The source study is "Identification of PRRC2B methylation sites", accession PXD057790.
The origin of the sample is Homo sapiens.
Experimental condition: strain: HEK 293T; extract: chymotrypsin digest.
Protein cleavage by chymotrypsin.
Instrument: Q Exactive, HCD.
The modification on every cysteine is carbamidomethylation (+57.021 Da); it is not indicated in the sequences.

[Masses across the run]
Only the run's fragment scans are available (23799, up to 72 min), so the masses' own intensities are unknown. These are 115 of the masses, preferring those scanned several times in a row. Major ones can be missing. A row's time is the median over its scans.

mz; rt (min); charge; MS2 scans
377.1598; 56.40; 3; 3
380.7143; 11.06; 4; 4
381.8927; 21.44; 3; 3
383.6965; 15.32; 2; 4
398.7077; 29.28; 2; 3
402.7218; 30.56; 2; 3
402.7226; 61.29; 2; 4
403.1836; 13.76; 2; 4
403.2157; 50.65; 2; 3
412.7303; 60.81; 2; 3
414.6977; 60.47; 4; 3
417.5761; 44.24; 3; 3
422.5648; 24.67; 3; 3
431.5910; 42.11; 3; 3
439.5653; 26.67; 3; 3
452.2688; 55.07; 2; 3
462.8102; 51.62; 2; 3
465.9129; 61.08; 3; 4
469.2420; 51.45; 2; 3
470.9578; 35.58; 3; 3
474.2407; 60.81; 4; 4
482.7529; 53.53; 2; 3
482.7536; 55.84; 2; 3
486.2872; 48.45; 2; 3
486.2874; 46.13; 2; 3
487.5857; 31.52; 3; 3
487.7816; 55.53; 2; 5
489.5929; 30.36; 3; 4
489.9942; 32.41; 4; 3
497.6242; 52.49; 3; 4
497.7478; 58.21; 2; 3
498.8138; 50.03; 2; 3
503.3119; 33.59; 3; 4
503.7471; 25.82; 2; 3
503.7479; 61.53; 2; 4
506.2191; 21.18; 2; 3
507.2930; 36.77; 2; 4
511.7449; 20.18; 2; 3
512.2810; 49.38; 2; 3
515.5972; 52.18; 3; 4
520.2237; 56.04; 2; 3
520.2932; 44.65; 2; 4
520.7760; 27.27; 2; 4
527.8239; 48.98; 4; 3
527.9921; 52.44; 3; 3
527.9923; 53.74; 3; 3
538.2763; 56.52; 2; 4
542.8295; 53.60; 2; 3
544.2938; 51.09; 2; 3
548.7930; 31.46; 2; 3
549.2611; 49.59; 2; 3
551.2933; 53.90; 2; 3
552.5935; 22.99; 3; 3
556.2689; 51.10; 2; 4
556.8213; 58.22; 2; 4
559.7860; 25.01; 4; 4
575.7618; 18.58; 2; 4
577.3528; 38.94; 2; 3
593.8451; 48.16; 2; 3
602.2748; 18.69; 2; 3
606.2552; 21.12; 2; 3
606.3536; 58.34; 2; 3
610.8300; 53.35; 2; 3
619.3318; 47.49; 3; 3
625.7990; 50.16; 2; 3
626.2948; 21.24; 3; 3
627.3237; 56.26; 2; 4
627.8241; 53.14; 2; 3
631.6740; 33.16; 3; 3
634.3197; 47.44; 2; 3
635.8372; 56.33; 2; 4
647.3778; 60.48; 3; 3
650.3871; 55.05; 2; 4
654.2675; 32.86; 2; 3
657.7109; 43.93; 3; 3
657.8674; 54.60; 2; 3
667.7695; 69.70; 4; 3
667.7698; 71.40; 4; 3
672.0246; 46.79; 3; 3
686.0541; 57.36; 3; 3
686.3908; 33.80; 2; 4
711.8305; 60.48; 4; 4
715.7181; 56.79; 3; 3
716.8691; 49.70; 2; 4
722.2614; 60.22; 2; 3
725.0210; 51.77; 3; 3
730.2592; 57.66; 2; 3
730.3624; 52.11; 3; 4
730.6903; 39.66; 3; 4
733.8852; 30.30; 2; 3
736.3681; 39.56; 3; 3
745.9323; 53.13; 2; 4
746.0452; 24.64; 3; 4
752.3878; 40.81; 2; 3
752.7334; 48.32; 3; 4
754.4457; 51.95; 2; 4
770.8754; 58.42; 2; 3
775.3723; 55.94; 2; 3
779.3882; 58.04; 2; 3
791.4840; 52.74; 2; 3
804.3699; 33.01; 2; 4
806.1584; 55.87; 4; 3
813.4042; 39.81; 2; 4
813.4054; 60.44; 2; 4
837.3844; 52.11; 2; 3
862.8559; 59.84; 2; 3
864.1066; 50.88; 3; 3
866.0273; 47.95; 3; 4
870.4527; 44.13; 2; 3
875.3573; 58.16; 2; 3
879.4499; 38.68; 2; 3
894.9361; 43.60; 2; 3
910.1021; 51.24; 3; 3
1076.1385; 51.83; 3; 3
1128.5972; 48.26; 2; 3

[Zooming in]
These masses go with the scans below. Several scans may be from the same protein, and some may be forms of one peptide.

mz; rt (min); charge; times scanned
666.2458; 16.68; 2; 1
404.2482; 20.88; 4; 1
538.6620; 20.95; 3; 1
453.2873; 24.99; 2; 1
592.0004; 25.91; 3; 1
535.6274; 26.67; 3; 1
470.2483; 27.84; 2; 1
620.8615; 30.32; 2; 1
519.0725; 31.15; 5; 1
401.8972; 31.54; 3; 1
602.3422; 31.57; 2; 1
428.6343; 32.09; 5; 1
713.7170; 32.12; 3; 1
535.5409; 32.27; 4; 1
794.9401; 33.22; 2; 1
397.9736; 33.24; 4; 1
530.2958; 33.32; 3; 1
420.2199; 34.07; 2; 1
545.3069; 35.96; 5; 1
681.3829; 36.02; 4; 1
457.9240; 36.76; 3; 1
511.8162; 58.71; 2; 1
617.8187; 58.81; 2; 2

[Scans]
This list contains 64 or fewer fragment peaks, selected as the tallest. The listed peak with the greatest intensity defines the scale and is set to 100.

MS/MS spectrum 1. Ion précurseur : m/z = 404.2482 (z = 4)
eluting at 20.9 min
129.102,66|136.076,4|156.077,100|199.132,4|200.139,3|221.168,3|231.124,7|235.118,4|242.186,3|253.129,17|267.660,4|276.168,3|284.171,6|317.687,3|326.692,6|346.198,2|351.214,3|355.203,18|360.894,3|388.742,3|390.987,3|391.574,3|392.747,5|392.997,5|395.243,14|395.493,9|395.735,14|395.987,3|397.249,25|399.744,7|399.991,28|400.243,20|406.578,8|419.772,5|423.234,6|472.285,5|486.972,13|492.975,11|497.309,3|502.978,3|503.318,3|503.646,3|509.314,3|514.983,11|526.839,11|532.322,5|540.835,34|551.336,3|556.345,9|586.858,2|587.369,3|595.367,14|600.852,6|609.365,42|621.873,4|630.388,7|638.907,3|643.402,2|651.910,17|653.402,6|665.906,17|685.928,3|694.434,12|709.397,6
Peptide: AKRINVRIEHIKH (99%)
Identified fragments: y1+ = 156.077; y2+ = 284.171; y3++ = 199.132; y4++ = 267.660; y11+++ = 472.285; y12+++ = 514.983; b2+ = 200.139; b7++ = 419.772; b9++ = 540.835; b9+++ = 360.894; b10++ = 609.365; b10+++ = 406.578; b11++ = 665.906; b12+++ = 486.972; b9-NH3++ = 532.322; b10-NH3++ = 600.852; precursor-H2O++++ = 399.744; precursor-NH3++++ = 399.991; int. IK = 242.186; precursor-NH3++++ M+1 = 400.243

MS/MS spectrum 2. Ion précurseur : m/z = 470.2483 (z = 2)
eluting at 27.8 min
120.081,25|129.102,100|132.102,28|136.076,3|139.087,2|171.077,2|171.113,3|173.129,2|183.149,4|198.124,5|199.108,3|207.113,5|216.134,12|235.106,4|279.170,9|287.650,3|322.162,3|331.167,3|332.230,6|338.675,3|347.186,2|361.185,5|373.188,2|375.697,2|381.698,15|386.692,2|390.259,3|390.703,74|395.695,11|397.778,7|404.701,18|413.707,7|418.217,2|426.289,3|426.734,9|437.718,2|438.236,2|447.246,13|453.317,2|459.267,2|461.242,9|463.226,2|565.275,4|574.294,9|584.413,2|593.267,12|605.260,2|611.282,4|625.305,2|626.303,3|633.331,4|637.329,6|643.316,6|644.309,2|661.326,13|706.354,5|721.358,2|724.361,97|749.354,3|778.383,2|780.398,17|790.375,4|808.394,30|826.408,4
Peptide: SKSRDSFL (99%)
Identified fragments: y1+ = 132.102; y2+ = 279.170; y5+ = 637.329; y6+ = 724.361; y7++ = 426.734; b2+ = 216.134; b4+ = 459.267; b5+ = 574.294; b5++ = 287.650; b6+ = 661.326; b6++ = 331.167; b7+ = 808.394; b7++ = 404.701; y6-H2O+ = 706.354; y7-NH3++ = 418.217; b2-H2O+ = 198.124; b2-NH3+ = 199.108; b6-H2O+ = 643.316; b6-H2O++ = 322.162; b7-H2O++ = 395.695; a6+ = 633.331; a7+ = 780.398; precursor-H2O++ = 461.242; int. SF-CO = 207.113; int. SF = 235.106; imm(F) = 120.081

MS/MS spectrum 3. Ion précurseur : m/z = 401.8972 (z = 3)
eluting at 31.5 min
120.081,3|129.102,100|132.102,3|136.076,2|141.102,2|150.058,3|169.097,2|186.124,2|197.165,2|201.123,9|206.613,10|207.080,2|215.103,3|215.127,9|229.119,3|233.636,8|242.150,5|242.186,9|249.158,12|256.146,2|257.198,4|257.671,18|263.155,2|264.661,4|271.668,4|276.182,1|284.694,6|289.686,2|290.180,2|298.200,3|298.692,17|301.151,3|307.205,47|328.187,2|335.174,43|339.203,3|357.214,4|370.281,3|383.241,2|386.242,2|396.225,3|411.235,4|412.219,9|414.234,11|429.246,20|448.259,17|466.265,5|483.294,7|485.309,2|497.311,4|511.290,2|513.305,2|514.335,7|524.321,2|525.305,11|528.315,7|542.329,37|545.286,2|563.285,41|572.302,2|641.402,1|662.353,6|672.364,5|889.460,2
Peptide: KKGDIVDIKGM (99%)
Identified fragments: y1+ = 150.058; y2+ = 207.080; y3+ = 335.174; y4+ = 448.259; y5+ = 563.285; y6+ = 662.353; b2+ = 257.198; b2++ = 129.102; b4+ = 429.246; b4++ = 215.127; b5+ = 542.329; b5++ = 271.668; b6+ = 641.402; b4-H2O+ = 411.235; b4-NH3+ = 412.219; b4-NH3++ = 206.613; b5-H2O+ = 524.321; b5-NH3+ = 525.305; b5-NH3++ = 263.155; a5+ = 514.335; precursor-NH3+++ = 396.225; int. KG = 186.124; int. DI-CO = 201.123; int. VD = 215.103; int. DI = 229.119; int. IK = 242.186; int. KGD = 301.151; int. DIV = 328.187; int. DIK = 357.214; int. KGDI = 414.234

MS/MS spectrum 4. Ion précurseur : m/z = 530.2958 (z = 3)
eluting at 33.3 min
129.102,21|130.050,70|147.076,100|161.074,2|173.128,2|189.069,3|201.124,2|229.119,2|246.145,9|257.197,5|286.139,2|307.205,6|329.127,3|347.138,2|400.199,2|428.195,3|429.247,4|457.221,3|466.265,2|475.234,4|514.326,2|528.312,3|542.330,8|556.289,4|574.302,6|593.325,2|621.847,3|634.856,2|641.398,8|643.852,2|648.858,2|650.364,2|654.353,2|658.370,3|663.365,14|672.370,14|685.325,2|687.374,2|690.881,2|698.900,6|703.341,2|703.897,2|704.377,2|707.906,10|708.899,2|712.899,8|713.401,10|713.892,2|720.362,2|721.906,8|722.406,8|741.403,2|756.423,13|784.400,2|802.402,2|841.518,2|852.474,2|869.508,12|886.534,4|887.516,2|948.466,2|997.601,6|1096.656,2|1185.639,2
Compared with scan 3, this peptide measures about 385.20 Da heavier. Recurring here: scan 3's b2+, b2++, b4+, b5+ and b6+.
Peptide: KKGDIVDIKGMGTVQ (99%)
Identified fragments: y1+ = 147.076; y2+ = 246.145; b2+ = 257.197; b2++ = 129.102; b4+ = 429.247; b5+ = 542.330; b6+ = 641.398; b7+ = 756.423; b8+ = 869.508; b9+ = 997.601; b12++ = 621.847; b13++ = 672.370; b14++ = 721.906; y1-NH3+ = 130.050; y2-NH3+ = 229.119; y7-NH3+ = 703.341; b8-NH3+ = 852.474; b13-H2O++ = 663.365; b14-H2O++ = 712.899; a8+ = 841.518; int. GM-CO = 161.074; int. TV-CO = 173.128; int. GM = 189.069; int. TV = 201.124; int. GDI = 286.139; int. GMGT = 347.138; b14-H2O++ M+1 = 713.401; b14++ M+1 = 722.406

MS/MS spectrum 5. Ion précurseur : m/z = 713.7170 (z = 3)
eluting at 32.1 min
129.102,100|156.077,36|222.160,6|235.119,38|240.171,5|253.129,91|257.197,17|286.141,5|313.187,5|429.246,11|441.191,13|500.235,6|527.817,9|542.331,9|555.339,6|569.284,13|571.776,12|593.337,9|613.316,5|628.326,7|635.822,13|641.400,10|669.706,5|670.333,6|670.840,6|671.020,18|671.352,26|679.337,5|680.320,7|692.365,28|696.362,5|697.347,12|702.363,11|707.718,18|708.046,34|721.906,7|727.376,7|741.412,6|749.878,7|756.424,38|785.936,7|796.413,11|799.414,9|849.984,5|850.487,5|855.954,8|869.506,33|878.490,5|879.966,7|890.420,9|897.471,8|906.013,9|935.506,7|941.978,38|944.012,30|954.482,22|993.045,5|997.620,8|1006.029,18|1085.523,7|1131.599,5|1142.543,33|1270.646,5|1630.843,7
Compared with scan 4, the neutral mass is about 550.26 Da heavier. The peaks in common include that scan's b2+, b2++, b4+, b5+, b6+, b7+, b8+ and b14++. Moved by the same mass: scan 4's y1+ to 697.347 (y6+ here), y2+ to 796.413 (y7+ here).
Peptide: KKGDIVDIKGMGTVQKGMPH (99%)
Identified fragments: y1+ = 156.077; y2+ = 253.129; y4+ = 441.191; y5+ = 569.284; y6+ = 697.347; y7+ = 796.413; y9+ = 954.482; y10+ = 1085.523; y11+ = 1142.543; y11++ = 571.776; y12+ = 1270.646; y12++ = 635.822; y13++ = 692.365; y14++ = 749.878; y15++ = 799.414; y16++ = 855.954; y18++ = 941.978; y18+++ = 628.326; y19++ = 1006.029; y19+++ = 671.020; b2+ = 257.197; b2++ = 129.102; b4+ = 429.246; b5+ = 542.331; b6+ = 641.400; b7+ = 756.424; b8+ = 869.506; b10++ = 527.817; b11++ = 593.337; b14++ = 721.906; b15++ = 785.936; b16++ = 849.984; b17++ = 878.490; b18++ = 944.012; y2-H2O+ = 235.119; y6-NH3+ = 680.320; b2-NH3+ = 240.171; b18-NH3++ = 935.506; precursor-H2O+++ = 707.718; precursor-NH3+++ = 708.046; int. GDI = 286.141; y19+++ M+1 = 671.352; b16++ M+1 = 850.487

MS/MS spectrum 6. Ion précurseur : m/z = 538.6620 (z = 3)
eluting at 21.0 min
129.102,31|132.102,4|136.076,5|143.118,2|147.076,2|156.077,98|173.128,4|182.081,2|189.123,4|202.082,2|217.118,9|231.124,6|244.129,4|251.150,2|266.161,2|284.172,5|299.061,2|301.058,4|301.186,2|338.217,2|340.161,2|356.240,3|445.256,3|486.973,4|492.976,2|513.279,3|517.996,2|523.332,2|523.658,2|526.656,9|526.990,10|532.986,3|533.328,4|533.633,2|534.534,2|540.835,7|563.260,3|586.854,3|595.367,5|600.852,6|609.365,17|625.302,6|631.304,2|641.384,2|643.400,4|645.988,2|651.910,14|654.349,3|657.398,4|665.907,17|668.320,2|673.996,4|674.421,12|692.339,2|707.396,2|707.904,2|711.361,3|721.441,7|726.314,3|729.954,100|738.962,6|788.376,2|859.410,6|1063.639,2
Same neutral mass as scan 1, at another charge and at about the same time. Shared peaks include that scan's b9++, b10++, b11++, y1+ and y2+.
Peptide: AKRINVRIEHIKH (90%)
Identified fragments: y1+ = 156.077; y2+ = 284.172; b3+ = 356.240; b9++ = 540.835; b10++ = 609.365; b11++ = 665.907; b12++ = 729.954; y2-H2O+ = 266.161; b9-NH3+ = 1063.639; b10-NH3++ = 600.852; b11-NH3++ = 657.398; b12-NH3++ = 721.441; precursor-NH3+++ = 532.986; int. HI = 251.150

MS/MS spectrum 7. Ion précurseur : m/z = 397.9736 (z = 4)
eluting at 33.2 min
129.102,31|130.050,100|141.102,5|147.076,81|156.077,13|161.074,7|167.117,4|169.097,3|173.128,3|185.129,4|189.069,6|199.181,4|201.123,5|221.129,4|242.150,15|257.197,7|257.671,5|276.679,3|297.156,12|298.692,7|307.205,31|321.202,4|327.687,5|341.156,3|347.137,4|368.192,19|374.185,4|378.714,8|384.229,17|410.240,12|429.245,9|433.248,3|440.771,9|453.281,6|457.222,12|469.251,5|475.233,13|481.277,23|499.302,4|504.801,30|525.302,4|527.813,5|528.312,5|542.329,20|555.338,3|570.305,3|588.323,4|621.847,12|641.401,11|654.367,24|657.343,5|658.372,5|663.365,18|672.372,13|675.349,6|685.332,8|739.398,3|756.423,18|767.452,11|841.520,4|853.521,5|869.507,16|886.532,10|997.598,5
The same neutral mass as scan 4, in a different charge state and at about the same time. Recurring here: scan 4's b5+, b6+, b7+, b8+, b9+, b12++, b13++ and y1+.
Peptide: KKGDIVDIKGMGTVQ (99%)
Identified fragments: y1+ = 147.076; b2+ = 257.197; b2++ = 129.102; b4+ = 429.245; b5+ = 542.329; b6+ = 641.401; b6++ = 321.202; b7+ = 756.423; b7++ = 378.714; b8+ = 869.507; b9+ = 997.598; b9++ = 499.302; b10++ = 527.813; b12++ = 621.847; b13++ = 672.372; y1-NH3+ = 130.050; b5-NH3+ = 525.302; b7-NH3+ = 739.398; b13-H2O++ = 663.365; int. GM-CO = 161.074; int. TV-CO = 173.128; int. GM = 189.069; int. TV = 201.123; int. GMGT = 347.137; int. KGMG = 374.185; b10++ M+1 = 528.312

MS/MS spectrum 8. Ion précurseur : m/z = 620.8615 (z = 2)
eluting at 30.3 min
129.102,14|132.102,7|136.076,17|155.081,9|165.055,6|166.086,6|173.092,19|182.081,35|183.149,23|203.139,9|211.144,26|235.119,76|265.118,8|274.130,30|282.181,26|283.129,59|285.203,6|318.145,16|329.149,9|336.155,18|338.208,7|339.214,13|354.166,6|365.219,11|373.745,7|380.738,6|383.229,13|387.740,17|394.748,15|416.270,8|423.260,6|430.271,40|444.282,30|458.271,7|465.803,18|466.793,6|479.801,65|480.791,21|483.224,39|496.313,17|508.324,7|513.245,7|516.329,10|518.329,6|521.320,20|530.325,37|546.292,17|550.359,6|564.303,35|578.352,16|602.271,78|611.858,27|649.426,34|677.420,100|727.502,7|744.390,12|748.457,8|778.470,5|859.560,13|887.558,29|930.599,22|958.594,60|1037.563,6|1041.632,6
Peptide: RKHGVVPLATY (99%)
Identified fragments: y1+ = 182.081; y2+ = 283.129; y3+ = 354.166; y5+ = 564.303; b2+ = 285.203; b5+ = 578.352; b6+ = 677.420; b6++ = 339.214; b7++ = 387.740; b8+ = 887.558; b8++ = 444.282; b9+ = 958.594; b9++ = 479.801; b10++ = 530.325; y2-H2O+ = 265.118; y3-H2O+ = 336.155; y5-H2O+ = 546.292; b10-H2O+ = 1041.632; b10-H2O++ = 521.320; a5+ = 550.359; a6+ = 649.426; a8+ = 859.560; a9+ = 930.599; precursor-H2O++ = 611.858; int. AT-H2O = 155.081; int. AT = 173.092; int. PL-CO = 183.149; int. PL = 211.144; int. PLA = 282.181; int. PLAT = 383.229; imm(Y) = 136.076

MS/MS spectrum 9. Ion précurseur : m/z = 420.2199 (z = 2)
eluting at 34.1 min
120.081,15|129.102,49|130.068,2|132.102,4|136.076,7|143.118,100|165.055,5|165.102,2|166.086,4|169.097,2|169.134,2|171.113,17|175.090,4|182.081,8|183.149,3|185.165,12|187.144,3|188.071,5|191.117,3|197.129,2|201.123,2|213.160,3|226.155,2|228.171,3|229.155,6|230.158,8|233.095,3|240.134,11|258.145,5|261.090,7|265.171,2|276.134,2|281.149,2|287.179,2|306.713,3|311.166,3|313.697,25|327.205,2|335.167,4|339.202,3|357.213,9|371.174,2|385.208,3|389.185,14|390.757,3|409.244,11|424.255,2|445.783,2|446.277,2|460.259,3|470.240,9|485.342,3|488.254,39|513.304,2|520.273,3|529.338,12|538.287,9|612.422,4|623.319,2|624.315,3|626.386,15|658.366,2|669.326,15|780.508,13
Peptide: GIMEKVY (99%)
Identified fragments: y1+ = 182.081; y2+ = 281.149; y3+ = 409.244; y4+ = 538.287; y5+ = 669.326; y5++ = 335.167; b2+ = 171.113; y4-H2O+ = 520.273; a2+ = 143.118; int. EKV-H2O = 339.202; int. EKV = 357.213; int. MEK-H2O = 371.174; int. MEK = 389.185; int. MEKV = 488.254; imm(Y) = 136.076

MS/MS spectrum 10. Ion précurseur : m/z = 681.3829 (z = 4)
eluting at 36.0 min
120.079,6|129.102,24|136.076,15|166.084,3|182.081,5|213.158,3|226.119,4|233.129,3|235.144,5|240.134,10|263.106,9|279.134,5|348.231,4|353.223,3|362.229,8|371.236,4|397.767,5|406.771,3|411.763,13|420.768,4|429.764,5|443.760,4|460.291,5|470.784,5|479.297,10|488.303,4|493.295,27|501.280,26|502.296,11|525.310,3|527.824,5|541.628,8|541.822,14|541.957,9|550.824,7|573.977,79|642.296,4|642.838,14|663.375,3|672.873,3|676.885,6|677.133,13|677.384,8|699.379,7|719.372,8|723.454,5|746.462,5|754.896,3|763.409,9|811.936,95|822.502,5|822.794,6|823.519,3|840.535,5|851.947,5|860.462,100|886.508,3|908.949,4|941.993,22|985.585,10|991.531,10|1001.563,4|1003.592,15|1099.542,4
Peptide: EKKNKIVYPPQLPGEPRRPAEIY (90%)
Identified fragments: y1+ = 182.081; y8++ = 501.280; y11++ = 642.838; y12++ = 699.379; y13++ = 763.409; y14++ = 811.936; y14+++ = 541.628; y15++ = 860.462; y15+++ = 573.977; y16++ = 941.993; y17++ = 991.531; b6++ = 371.236; b7+ = 840.535; b7++ = 420.768; b8+ = 1003.592; b8++ = 502.296; b9++ = 550.824; y13-NH3++ = 754.896; y15-NH3++ = 851.947; b2-H2O+ = 240.134; b6-H2O+ = 723.454; b6-H2O++ = 362.229; b7-H2O++ = 411.763; b8-H2O+ = 985.585; b8-H2O++ = 493.295; b9-H2O++ = 541.822; precursor-H2O++++ = 676.885; int. IV = 213.158; int. PQ = 226.119; imm(Y) = 136.076; y14+++ M+1 = 541.957; precursor-H2O++++ M+1 = 677.133; precursor-H2O++++ M+2 = 677.384

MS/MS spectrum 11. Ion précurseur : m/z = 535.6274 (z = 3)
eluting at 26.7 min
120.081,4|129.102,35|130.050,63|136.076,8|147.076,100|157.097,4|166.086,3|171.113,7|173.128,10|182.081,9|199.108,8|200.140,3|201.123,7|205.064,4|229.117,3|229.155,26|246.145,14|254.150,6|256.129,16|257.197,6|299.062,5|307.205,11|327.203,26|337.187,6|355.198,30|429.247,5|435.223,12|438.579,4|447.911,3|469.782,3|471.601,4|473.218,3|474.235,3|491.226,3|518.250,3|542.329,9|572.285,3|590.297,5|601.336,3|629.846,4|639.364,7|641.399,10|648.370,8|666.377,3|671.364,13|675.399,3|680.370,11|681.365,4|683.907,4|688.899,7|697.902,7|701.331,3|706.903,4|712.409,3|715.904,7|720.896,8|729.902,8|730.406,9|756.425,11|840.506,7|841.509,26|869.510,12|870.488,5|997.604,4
Relative to scan 4, this peptide measures about 15.99 Da heavier. Recurring here: that scan's b4+, b5+, b6+, b7+, b8+, b9+, y1+ and y2+. Moved by the same mass, divided by the ion's charge: that scan's b12++ to 629.846, b13++ to 680.370, b14++ to 729.902.
Peptide: KKGDIVDIKGM[+15.9949]GTVQ (99%)
Identified fragments: y1+ = 147.076; y2+ = 246.145; b2+ = 257.197; b2++ = 129.102; b4+ = 429.247; b5+ = 542.329; b6+ = 641.399; b7+ = 756.425; b8+ = 869.510; b9+ = 997.604; b11++ = 601.336; b12++ = 629.846; b13++ = 680.370; b14++ = 729.902; y1-NH3+ = 130.050; y2-NH3+ = 229.117; b13-H2O++ = 671.364; b14-H2O++ = 720.896; int. TV-CO = 173.128; int. TV = 201.123; int. GM[+15.9949] = 205.064; b14++ M+1 = 730.406

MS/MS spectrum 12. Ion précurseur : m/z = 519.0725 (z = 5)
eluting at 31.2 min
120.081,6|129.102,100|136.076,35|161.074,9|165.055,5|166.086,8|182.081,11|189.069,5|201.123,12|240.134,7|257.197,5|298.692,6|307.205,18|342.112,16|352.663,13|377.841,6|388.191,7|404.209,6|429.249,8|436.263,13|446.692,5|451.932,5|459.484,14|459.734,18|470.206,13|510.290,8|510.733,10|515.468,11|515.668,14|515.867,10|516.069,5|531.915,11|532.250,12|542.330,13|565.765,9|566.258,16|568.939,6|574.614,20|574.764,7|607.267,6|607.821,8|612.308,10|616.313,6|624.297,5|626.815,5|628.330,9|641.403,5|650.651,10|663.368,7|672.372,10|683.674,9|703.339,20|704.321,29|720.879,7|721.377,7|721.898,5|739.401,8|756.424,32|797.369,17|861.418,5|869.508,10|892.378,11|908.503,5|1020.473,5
Peptide: KKGDIVDIKGMGTVQKGMPHKCY picked at isotope +1 (99%)
Identified fragments: y1+ = 182.081; y2+ = 342.112; y3+ = 470.206; y4+ = 607.267; y5+ = 704.321; y5++ = 352.663; y7+ = 892.378; y7++ = 446.692; y8+ = 1020.473; y12++ = 703.339; y14++ = 797.369; y14+++ = 531.915; y15++ = 861.418; y15+++ = 574.614; y16+++ = 612.308; y17+++ = 650.651; y18+++ = 683.674; b2+ = 257.197; b2++ = 129.102; b4+ = 429.249; b5+ = 542.330; b6+ = 641.403; b7+ = 756.424; b8+ = 869.508; b13++ = 672.372; b14++ = 721.898; y9-NH3++ = 566.258; b7-NH3+ = 739.401; b13-H2O++ = 663.368; precursor-NH3^5 = 515.468; int. GM-CO = 161.074; int. GM = 189.069; int. TV = 201.123; imm(Y) = 136.076; precursor-NH3^5 M+1 = 515.668; precursor-NH3^5 M+2 = 515.867; precursor-NH3^5 M+3 = 516.069; y14+++ M+1 = 532.250

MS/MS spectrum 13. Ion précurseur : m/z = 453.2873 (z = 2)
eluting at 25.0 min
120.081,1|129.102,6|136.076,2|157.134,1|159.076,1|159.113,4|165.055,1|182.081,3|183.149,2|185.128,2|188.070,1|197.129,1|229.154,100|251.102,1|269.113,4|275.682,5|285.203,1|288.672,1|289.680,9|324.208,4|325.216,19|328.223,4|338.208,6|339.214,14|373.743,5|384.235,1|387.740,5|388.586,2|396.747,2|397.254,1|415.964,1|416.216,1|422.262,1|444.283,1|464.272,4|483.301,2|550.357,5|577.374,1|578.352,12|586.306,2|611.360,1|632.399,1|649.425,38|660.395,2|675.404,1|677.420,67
Against scan 8, this peptide measures about 335.15 Da lighter. Recurring here: scan 8's b2+, b5+, b6+, b6++ and b7++. Shifted by that mass: that scan's y5+ to 229.154 (y2+ here).
Peptide: RKHGVVPL (99%)
Identified fragments: y2+ = 229.154; y3+ = 328.223; b2+ = 285.203; b3+ = 422.262; b5+ = 578.352; b5++ = 289.680; b6+ = 677.420; b6++ = 339.214; b7++ = 387.740; b6-NH3+ = 660.395; a5+ = 550.357; a6+ = 649.425; precursor-H2O++ = 444.283; int. VP = 197.129

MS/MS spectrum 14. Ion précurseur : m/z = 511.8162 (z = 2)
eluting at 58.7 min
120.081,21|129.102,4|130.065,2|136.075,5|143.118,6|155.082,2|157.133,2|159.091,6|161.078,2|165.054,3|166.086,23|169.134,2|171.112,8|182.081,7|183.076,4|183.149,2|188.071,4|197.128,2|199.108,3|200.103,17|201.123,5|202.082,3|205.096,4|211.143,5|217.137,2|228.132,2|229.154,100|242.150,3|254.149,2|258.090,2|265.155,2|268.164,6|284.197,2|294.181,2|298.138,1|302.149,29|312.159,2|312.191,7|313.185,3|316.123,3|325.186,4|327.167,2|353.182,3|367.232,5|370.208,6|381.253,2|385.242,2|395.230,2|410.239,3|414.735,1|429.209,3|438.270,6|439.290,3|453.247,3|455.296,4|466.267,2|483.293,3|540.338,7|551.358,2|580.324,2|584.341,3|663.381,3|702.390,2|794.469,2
Peptide: AQLGITPLPL (99%)
Identified fragments: y2+ = 229.154; y4+ = 439.290; y5+ = 540.338; b2+ = 200.103; b3+ = 313.185; b4+ = 370.208; b5+ = 483.293; b6+ = 584.341; b8+ = 794.469; y2-H2O+ = 211.143; b2-NH3+ = 183.076; b4-NH3+ = 353.182; b5-NH3+ = 466.267; b7-H2O+ = 663.381; a5+ = 455.296; int. LG-CO = 143.118; int. LG = 171.112; int. TP = 199.108; int. QL = 242.150; int. LGI = 284.197; int. ITP-H2O = 294.181; int. ITP = 312.191; int. LGIT = 385.242

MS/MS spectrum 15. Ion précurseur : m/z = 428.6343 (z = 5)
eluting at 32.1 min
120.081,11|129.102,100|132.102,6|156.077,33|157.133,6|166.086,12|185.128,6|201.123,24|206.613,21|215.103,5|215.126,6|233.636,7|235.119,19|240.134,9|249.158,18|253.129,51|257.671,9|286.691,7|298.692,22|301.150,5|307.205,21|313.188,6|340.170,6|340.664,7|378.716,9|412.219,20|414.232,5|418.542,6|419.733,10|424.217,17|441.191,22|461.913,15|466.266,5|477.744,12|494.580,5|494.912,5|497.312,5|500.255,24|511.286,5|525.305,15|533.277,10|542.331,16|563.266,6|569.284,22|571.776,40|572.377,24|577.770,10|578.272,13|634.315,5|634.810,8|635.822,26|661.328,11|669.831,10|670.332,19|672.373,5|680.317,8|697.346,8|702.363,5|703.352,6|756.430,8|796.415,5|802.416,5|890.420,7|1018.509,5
The same neutral mass as scan 5, in a different charge state and at about the same time. The peaks in common include that scan's y1+, y2+, y4+, y5+, y6+, y7+, y11++ and y12++.
Peptide: KKGDIVDIKGMGTVQKGMPH (99%)
Identified fragments: y1+ = 156.077; y2+ = 253.129; y4+ = 441.191; y5+ = 569.284; y6+ = 697.346; y7+ = 796.415; y9++ = 477.744; y11++ = 571.776; y12++ = 635.822; y12+++ = 424.217; y13+++ = 461.913; y14+++ = 500.255; y15+++ = 533.277; b2++ = 129.102; b4++ = 215.126; b5+ = 542.331; b7+ = 756.430; b7++ = 378.716; b13++ = 672.373; y2-H2O+ = 235.119; y6-NH3+ = 680.317; y6-NH3++ = 340.664; y11-NH3++ = 563.266; b4-NH3+ = 412.219; b4-NH3++ = 206.613; b5-NH3+ = 525.305; int. TV = 201.123; int. VD = 215.103; int. KGD = 301.150; int. KGDI = 414.232

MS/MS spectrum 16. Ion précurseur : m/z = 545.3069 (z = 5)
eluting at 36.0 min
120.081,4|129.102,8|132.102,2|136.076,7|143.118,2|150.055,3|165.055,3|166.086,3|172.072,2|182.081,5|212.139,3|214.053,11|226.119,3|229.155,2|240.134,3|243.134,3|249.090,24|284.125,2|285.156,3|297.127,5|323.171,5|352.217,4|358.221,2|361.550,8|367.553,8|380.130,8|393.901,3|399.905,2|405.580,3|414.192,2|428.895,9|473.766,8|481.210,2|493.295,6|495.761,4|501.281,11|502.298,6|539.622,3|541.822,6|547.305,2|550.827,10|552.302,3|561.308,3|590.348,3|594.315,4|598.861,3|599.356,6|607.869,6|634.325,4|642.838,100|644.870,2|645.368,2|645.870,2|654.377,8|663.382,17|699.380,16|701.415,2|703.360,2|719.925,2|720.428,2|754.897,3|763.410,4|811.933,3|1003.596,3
Same neutral mass as scan 10, at another charge and at about the same time. Recurring here: scan 10's b8++, b9++, y1+, y8++, y11++, y12++, y13++ and y14++.
Peptide: EKKNKIVYPPQLPGEPRRPAEIY (90%)
Identified fragments: y1+ = 182.081; y8++ = 501.281; y10++ = 594.315; y11++ = 642.838; y11+++ = 428.895; y12++ = 699.380; y13++ = 763.410; y14++ = 811.933; b8+ = 1003.596; b8++ = 502.298; b9++ = 550.827; b9+++ = 367.553; b10++ = 599.356; b10+++ = 399.905; b11++ = 663.382; b12++ = 719.925; y11-NH3++ = 634.325; y13-NH3++ = 754.897; b2-H2O+ = 240.134; b8-H2O++ = 493.295; b9-H2O++ = 541.822; b10-H2O++ = 590.348; b11-H2O++ = 654.377; int. PQ = 226.119; int. EI = 243.134; int. PGE = 284.125; int. PPQ = 323.171; imm(Y) = 136.076; b12++ M+1 = 720.428

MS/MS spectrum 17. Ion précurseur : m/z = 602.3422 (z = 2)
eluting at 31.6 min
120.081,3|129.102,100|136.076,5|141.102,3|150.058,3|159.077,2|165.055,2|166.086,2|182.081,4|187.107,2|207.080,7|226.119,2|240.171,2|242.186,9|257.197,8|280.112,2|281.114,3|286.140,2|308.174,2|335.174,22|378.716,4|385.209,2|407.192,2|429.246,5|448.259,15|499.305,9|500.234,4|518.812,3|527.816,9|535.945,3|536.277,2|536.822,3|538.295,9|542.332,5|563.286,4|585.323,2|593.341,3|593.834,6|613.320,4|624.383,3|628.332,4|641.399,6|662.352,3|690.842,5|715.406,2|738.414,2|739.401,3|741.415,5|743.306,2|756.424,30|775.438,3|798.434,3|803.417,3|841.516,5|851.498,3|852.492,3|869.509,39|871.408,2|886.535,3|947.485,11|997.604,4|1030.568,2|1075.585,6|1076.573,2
Same neutral mass as scan 3, in a different charge state and at about the same time. The peaks in common include that scan's b5+, b6+, y1+, y2+, y3+, y4+, y5+ and y6+.
Peptide: KKGDIVDIKGM (99%)
Identified fragments: y1+ = 150.058; y2+ = 207.080; y3+ = 335.174; y4+ = 448.259; y5+ = 563.286; y6+ = 662.352; y7+ = 775.438; y9+ = 947.485; y10+ = 1075.585; y10++ = 538.295; b2+ = 257.197; b4+ = 429.246; b5+ = 542.332; b6+ = 641.399; b7+ = 756.424; b7++ = 378.716; b8+ = 869.509; b9+ = 997.604; b9++ = 499.305; b10++ = 527.816; b2-NH3+ = 240.171; b7-H2O+ = 738.414; b7-NH3+ = 739.401; b8-H2O+ = 851.498; b10-H2O++ = 518.812; a8+ = 841.516; precursor-H2O++ = 593.341; precursor-NH3++ = 593.834; int. IK = 242.186; int. GDI = 286.140; int. GDIV = 385.209

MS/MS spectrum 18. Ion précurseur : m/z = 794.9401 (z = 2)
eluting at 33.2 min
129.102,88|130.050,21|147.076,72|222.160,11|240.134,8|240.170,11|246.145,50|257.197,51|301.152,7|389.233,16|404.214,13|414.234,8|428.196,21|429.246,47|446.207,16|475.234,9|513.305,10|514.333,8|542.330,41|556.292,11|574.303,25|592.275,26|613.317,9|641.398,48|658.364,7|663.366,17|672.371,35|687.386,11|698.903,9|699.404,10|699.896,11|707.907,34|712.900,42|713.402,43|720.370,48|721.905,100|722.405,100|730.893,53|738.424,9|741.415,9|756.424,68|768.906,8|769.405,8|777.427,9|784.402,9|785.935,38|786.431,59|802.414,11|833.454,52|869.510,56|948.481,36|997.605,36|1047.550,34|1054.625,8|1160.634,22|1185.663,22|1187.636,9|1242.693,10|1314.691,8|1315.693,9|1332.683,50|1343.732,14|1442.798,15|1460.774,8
The same neutral mass as scan 4, in a different charge state and at about the same time. Recurring here: scan 4's b6+, b7+, b8+, b9+, b13++, b14++, y1+ and y2+.
Peptide: KKGDIVDIKGMGTVQ (99%)
Identified fragments: y1+ = 147.076; y2+ = 246.145; y4+ = 404.214; y6+ = 592.275; y7+ = 720.370; y8+ = 833.454; y9+ = 948.481; y10+ = 1047.550; y11+ = 1160.634; y13+ = 1332.683; y14+ = 1460.774; y14++ = 730.893; b2+ = 257.197; b4+ = 429.246; b5+ = 542.330; b6+ = 641.398; b7+ = 756.424; b8+ = 869.510; b9+ = 997.605; b10+ = 1054.625; b11+ = 1185.663; b12+ = 1242.693; b13+ = 1343.732; b13++ = 672.371; b14+ = 1442.798; b14++ = 721.905; y1-NH3+ = 130.050; b2-NH3+ = 240.170; b13-H2O++ = 663.366; b14-H2O++ = 712.900; a5+ = 514.333; precursor-H2O++ = 785.935; precursor-NH3++ = 786.431; int. KGD = 301.152; int. KGDI = 414.234; b14-H2O++ M+1 = 713.402; b14++ M+1 = 722.405

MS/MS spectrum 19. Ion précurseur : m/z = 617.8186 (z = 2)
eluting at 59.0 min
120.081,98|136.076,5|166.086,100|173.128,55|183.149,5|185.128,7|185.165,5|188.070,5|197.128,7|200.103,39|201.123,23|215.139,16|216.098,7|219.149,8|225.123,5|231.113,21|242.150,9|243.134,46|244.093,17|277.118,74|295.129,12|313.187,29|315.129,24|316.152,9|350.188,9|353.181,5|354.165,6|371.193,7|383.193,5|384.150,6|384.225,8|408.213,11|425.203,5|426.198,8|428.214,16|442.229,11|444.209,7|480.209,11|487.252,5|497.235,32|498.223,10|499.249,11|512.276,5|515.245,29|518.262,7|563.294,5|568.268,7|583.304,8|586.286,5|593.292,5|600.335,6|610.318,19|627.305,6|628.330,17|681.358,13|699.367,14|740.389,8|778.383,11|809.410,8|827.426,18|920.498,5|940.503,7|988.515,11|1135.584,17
Peptide: SIDQALAQLEF (99%)
Identified fragments: y1+ = 166.086; y2+ = 295.129; y3+ = 408.213; b2+ = 201.123; b3+ = 316.152; b4+ = 444.209; b5+ = 515.245; b6+ = 628.330; b7+ = 699.367; b8+ = 827.426; b9+ = 940.503; y2-H2O+ = 277.118; y4-H2O+ = 518.262; b4-H2O+ = 426.198; b5-H2O+ = 497.235; b5-NH3+ = 498.223; b6-H2O+ = 610.318; b7-H2O+ = 681.358; b8-H2O+ = 809.410; a2+ = 173.128; a5+ = 487.252; a6+ = 600.335; int. AL = 185.128; int. QA = 200.103; int. LE-CO = 215.139; int. DQ-CO = 216.098; int. LE-H2O = 225.123; int. QL = 242.150; int. LE = 243.134; int. DQ = 244.093; int. QAL = 313.187; int. DQA = 315.129; int. QLE-H2O = 353.181; int. QLE = 371.193; int. QALA = 384.225; int. IDQA = 428.214; int. AQLE = 442.229; imm(F) = 120.081

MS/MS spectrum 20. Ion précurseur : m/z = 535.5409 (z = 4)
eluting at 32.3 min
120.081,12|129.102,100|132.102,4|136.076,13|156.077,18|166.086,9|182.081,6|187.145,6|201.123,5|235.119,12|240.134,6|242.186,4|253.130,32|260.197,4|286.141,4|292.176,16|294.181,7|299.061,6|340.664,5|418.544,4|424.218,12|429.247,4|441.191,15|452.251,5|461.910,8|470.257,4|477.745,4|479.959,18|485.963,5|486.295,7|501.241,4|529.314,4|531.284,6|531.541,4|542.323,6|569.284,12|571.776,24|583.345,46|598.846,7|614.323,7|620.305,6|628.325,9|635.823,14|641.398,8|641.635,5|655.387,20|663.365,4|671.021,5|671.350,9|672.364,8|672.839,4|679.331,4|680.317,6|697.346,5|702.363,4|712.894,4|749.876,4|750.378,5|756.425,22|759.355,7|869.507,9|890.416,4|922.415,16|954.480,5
The same neutral mass as scan 15, at another charge and at about the same time. Shared peaks include that scan's y4+, y5+, y6+, y9++, y11++, y12++, y12+++ and y13+++.
Peptide: KKGDIVDIKGMGTVQKGMPH (99%)
Identified fragments: y1+ = 156.077; y2+ = 253.130; y4+ = 441.191; y5+ = 569.284; y6+ = 697.346; y9+ = 954.480; y9++ = 477.745; y11++ = 571.776; y12++ = 635.823; y12+++ = 424.218; y13+++ = 461.910; y14++ = 749.876; y18+++ = 628.325; y19+++ = 671.021; b2++ = 129.102; b4+ = 429.247; b6+ = 641.398; b7+ = 756.425; b8+ = 869.507; b13++ = 672.364; y2-H2O+ = 235.119; y6-NH3+ = 680.317; y6-NH3++ = 340.664; b13-H2O++ = 663.365; b14-H2O++ = 712.894; precursor-NH3++++ = 531.284; int. TV = 201.123; int. IK = 242.186; int. GDI = 286.141; y19+++ M+1 = 671.350; y14++ M+1 = 750.378

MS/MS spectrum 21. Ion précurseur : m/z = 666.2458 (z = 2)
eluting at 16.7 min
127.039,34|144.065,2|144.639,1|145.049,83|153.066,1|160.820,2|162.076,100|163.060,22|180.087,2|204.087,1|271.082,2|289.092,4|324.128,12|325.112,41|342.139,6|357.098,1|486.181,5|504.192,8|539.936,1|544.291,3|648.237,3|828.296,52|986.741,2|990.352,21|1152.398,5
Peptide: none found

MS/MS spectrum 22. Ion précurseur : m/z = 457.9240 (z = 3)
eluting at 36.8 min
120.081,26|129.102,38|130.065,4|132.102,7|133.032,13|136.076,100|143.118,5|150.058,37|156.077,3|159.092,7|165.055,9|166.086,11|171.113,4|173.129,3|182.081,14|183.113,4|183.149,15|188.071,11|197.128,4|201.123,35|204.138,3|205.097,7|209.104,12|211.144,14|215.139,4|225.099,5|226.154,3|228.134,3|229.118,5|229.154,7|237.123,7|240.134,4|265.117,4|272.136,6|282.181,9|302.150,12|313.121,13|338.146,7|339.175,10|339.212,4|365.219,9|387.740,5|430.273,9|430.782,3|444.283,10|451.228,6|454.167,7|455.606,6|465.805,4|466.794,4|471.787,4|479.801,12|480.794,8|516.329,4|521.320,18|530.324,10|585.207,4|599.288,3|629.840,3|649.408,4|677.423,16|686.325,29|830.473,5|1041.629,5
Against scan 8, the neutral mass is about 131.04 Da heavier. Recurring here: scan 8's b6+, b6++, b7++, b8++, b9++ and b10++. Shifted by that mass: that scan's y1+ to 313.121 (y2+ here).
Peptide: RKHGVVPLATYM (98%)
Identified fragments: y1+ = 150.058; y2+ = 313.121; b6+ = 677.423; b6++ = 339.212; b7++ = 387.740; b8++ = 444.283; b9++ = 479.801; b10++ = 530.324; b10-H2O+ = 1041.629; b10-H2O++ = 521.320; int. PLA = 282.181; imm(Y) = 136.076

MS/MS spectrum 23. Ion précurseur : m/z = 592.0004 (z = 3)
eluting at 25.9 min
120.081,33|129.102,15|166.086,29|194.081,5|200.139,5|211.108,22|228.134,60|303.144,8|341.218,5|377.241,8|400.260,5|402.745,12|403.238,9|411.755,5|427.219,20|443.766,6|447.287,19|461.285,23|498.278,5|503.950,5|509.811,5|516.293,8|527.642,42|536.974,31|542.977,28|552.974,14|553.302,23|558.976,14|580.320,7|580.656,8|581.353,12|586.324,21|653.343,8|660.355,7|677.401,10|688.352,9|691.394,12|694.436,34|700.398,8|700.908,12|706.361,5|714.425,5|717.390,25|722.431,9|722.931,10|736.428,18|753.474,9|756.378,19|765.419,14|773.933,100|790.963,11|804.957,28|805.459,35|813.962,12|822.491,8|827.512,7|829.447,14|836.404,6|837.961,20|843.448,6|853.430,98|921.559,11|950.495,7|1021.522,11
Peptide: VQLKRQPAPPREAHF (99%)
Identified fragments: y1+ = 166.086; y2+ = 303.144; y6+ = 756.378; y7+ = 853.430; y7++ = 427.219; y9+ = 1021.522; y11++ = 653.343; y12++ = 717.390; y13++ = 773.933; y13+++ = 516.293; y14++ = 837.961; y14+++ = 558.976; b2+ = 228.134; b3+ = 341.218; b6+ = 753.474; b6++ = 377.241; b8+ = 921.559; b8++ = 461.285; b9++ = 509.811; b12++ = 700.908; b13++ = 736.428; b14++ = 804.957; y7-NH3+ = 836.404; y13-NH3++ = 765.419; y14-NH3++ = 829.447; b2-NH3+ = 211.108; a2+ = 200.139; precursor-NH3+++ = 586.324; int. PPREAH = 688.352; imm(F) = 120.081; b14++ M+1 = 805.459

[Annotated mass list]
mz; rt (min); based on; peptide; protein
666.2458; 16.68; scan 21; unlabelled; -
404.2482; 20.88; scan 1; AKRINVRIEHIKH; RPL21
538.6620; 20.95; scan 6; AKRINVRIEHIKH; RPL21
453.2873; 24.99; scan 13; RKHGVVPL; RPL21
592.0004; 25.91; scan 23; VQLKRQPAPPREAHF; RPL21
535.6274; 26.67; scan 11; KKGDIVDIKGM[+15.9949]GTVQ; RPL21
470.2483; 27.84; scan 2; SKSRDSFL; RPL21
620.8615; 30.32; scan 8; RKHGVVPLATY; RPL21
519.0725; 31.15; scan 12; KKGDIVDIKGMGTVQKGMPHKCY picked at isotope +1; RPL21
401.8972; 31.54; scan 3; KKGDIVDIKGM; RPL21
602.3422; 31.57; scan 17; KKGDIVDIKGM; RPL21
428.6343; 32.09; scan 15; KKGDIVDIKGMGTVQKGMPH; RPL21
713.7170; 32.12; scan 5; KKGDIVDIKGMGTVQKGMPH; RPL21
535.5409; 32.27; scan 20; KKGDIVDIKGMGTVQKGMPH; RPL21
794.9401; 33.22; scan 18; KKGDIVDIKGMGTVQ; RPL21
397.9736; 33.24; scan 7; KKGDIVDIKGMGTVQ; RPL21
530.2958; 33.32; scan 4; KKGDIVDIKGMGTVQ; RPL21
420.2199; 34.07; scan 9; GIMEKVY; MRPL22
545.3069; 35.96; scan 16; EKKNKIVYPPQLPGEPRRPAEIY; MRPL22
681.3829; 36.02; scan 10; EKKNKIVYPPQLPGEPRRPAEIY; MRPL22
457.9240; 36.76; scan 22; RKHGVVPLATYM; RPL21
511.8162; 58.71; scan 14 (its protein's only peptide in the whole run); AQLGITPLPL; MAP1S (rests on one peptide)
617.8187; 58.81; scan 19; SIDQALAQLEF; MRPL22

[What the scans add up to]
- Scans 1, 2, 3, 4, 5, 6, 7, 8, 11, 12, 13, 15, 17, 18, 20, 22 and 23: 10 peptides of Large ribosomal subunit protein eL21 (RPL21, P46778). These scans cover residues 20-31, 35-57, 86-106 and 126-140 of its 160 residues.
- Scans 9, 10, 16 and 19: 3 peptides of Large ribosomal subunit protein uL22m (MRPL22, Q9NWU5). These scans cover residues 46-68, 92-102 and 159-165 of its 206 residues.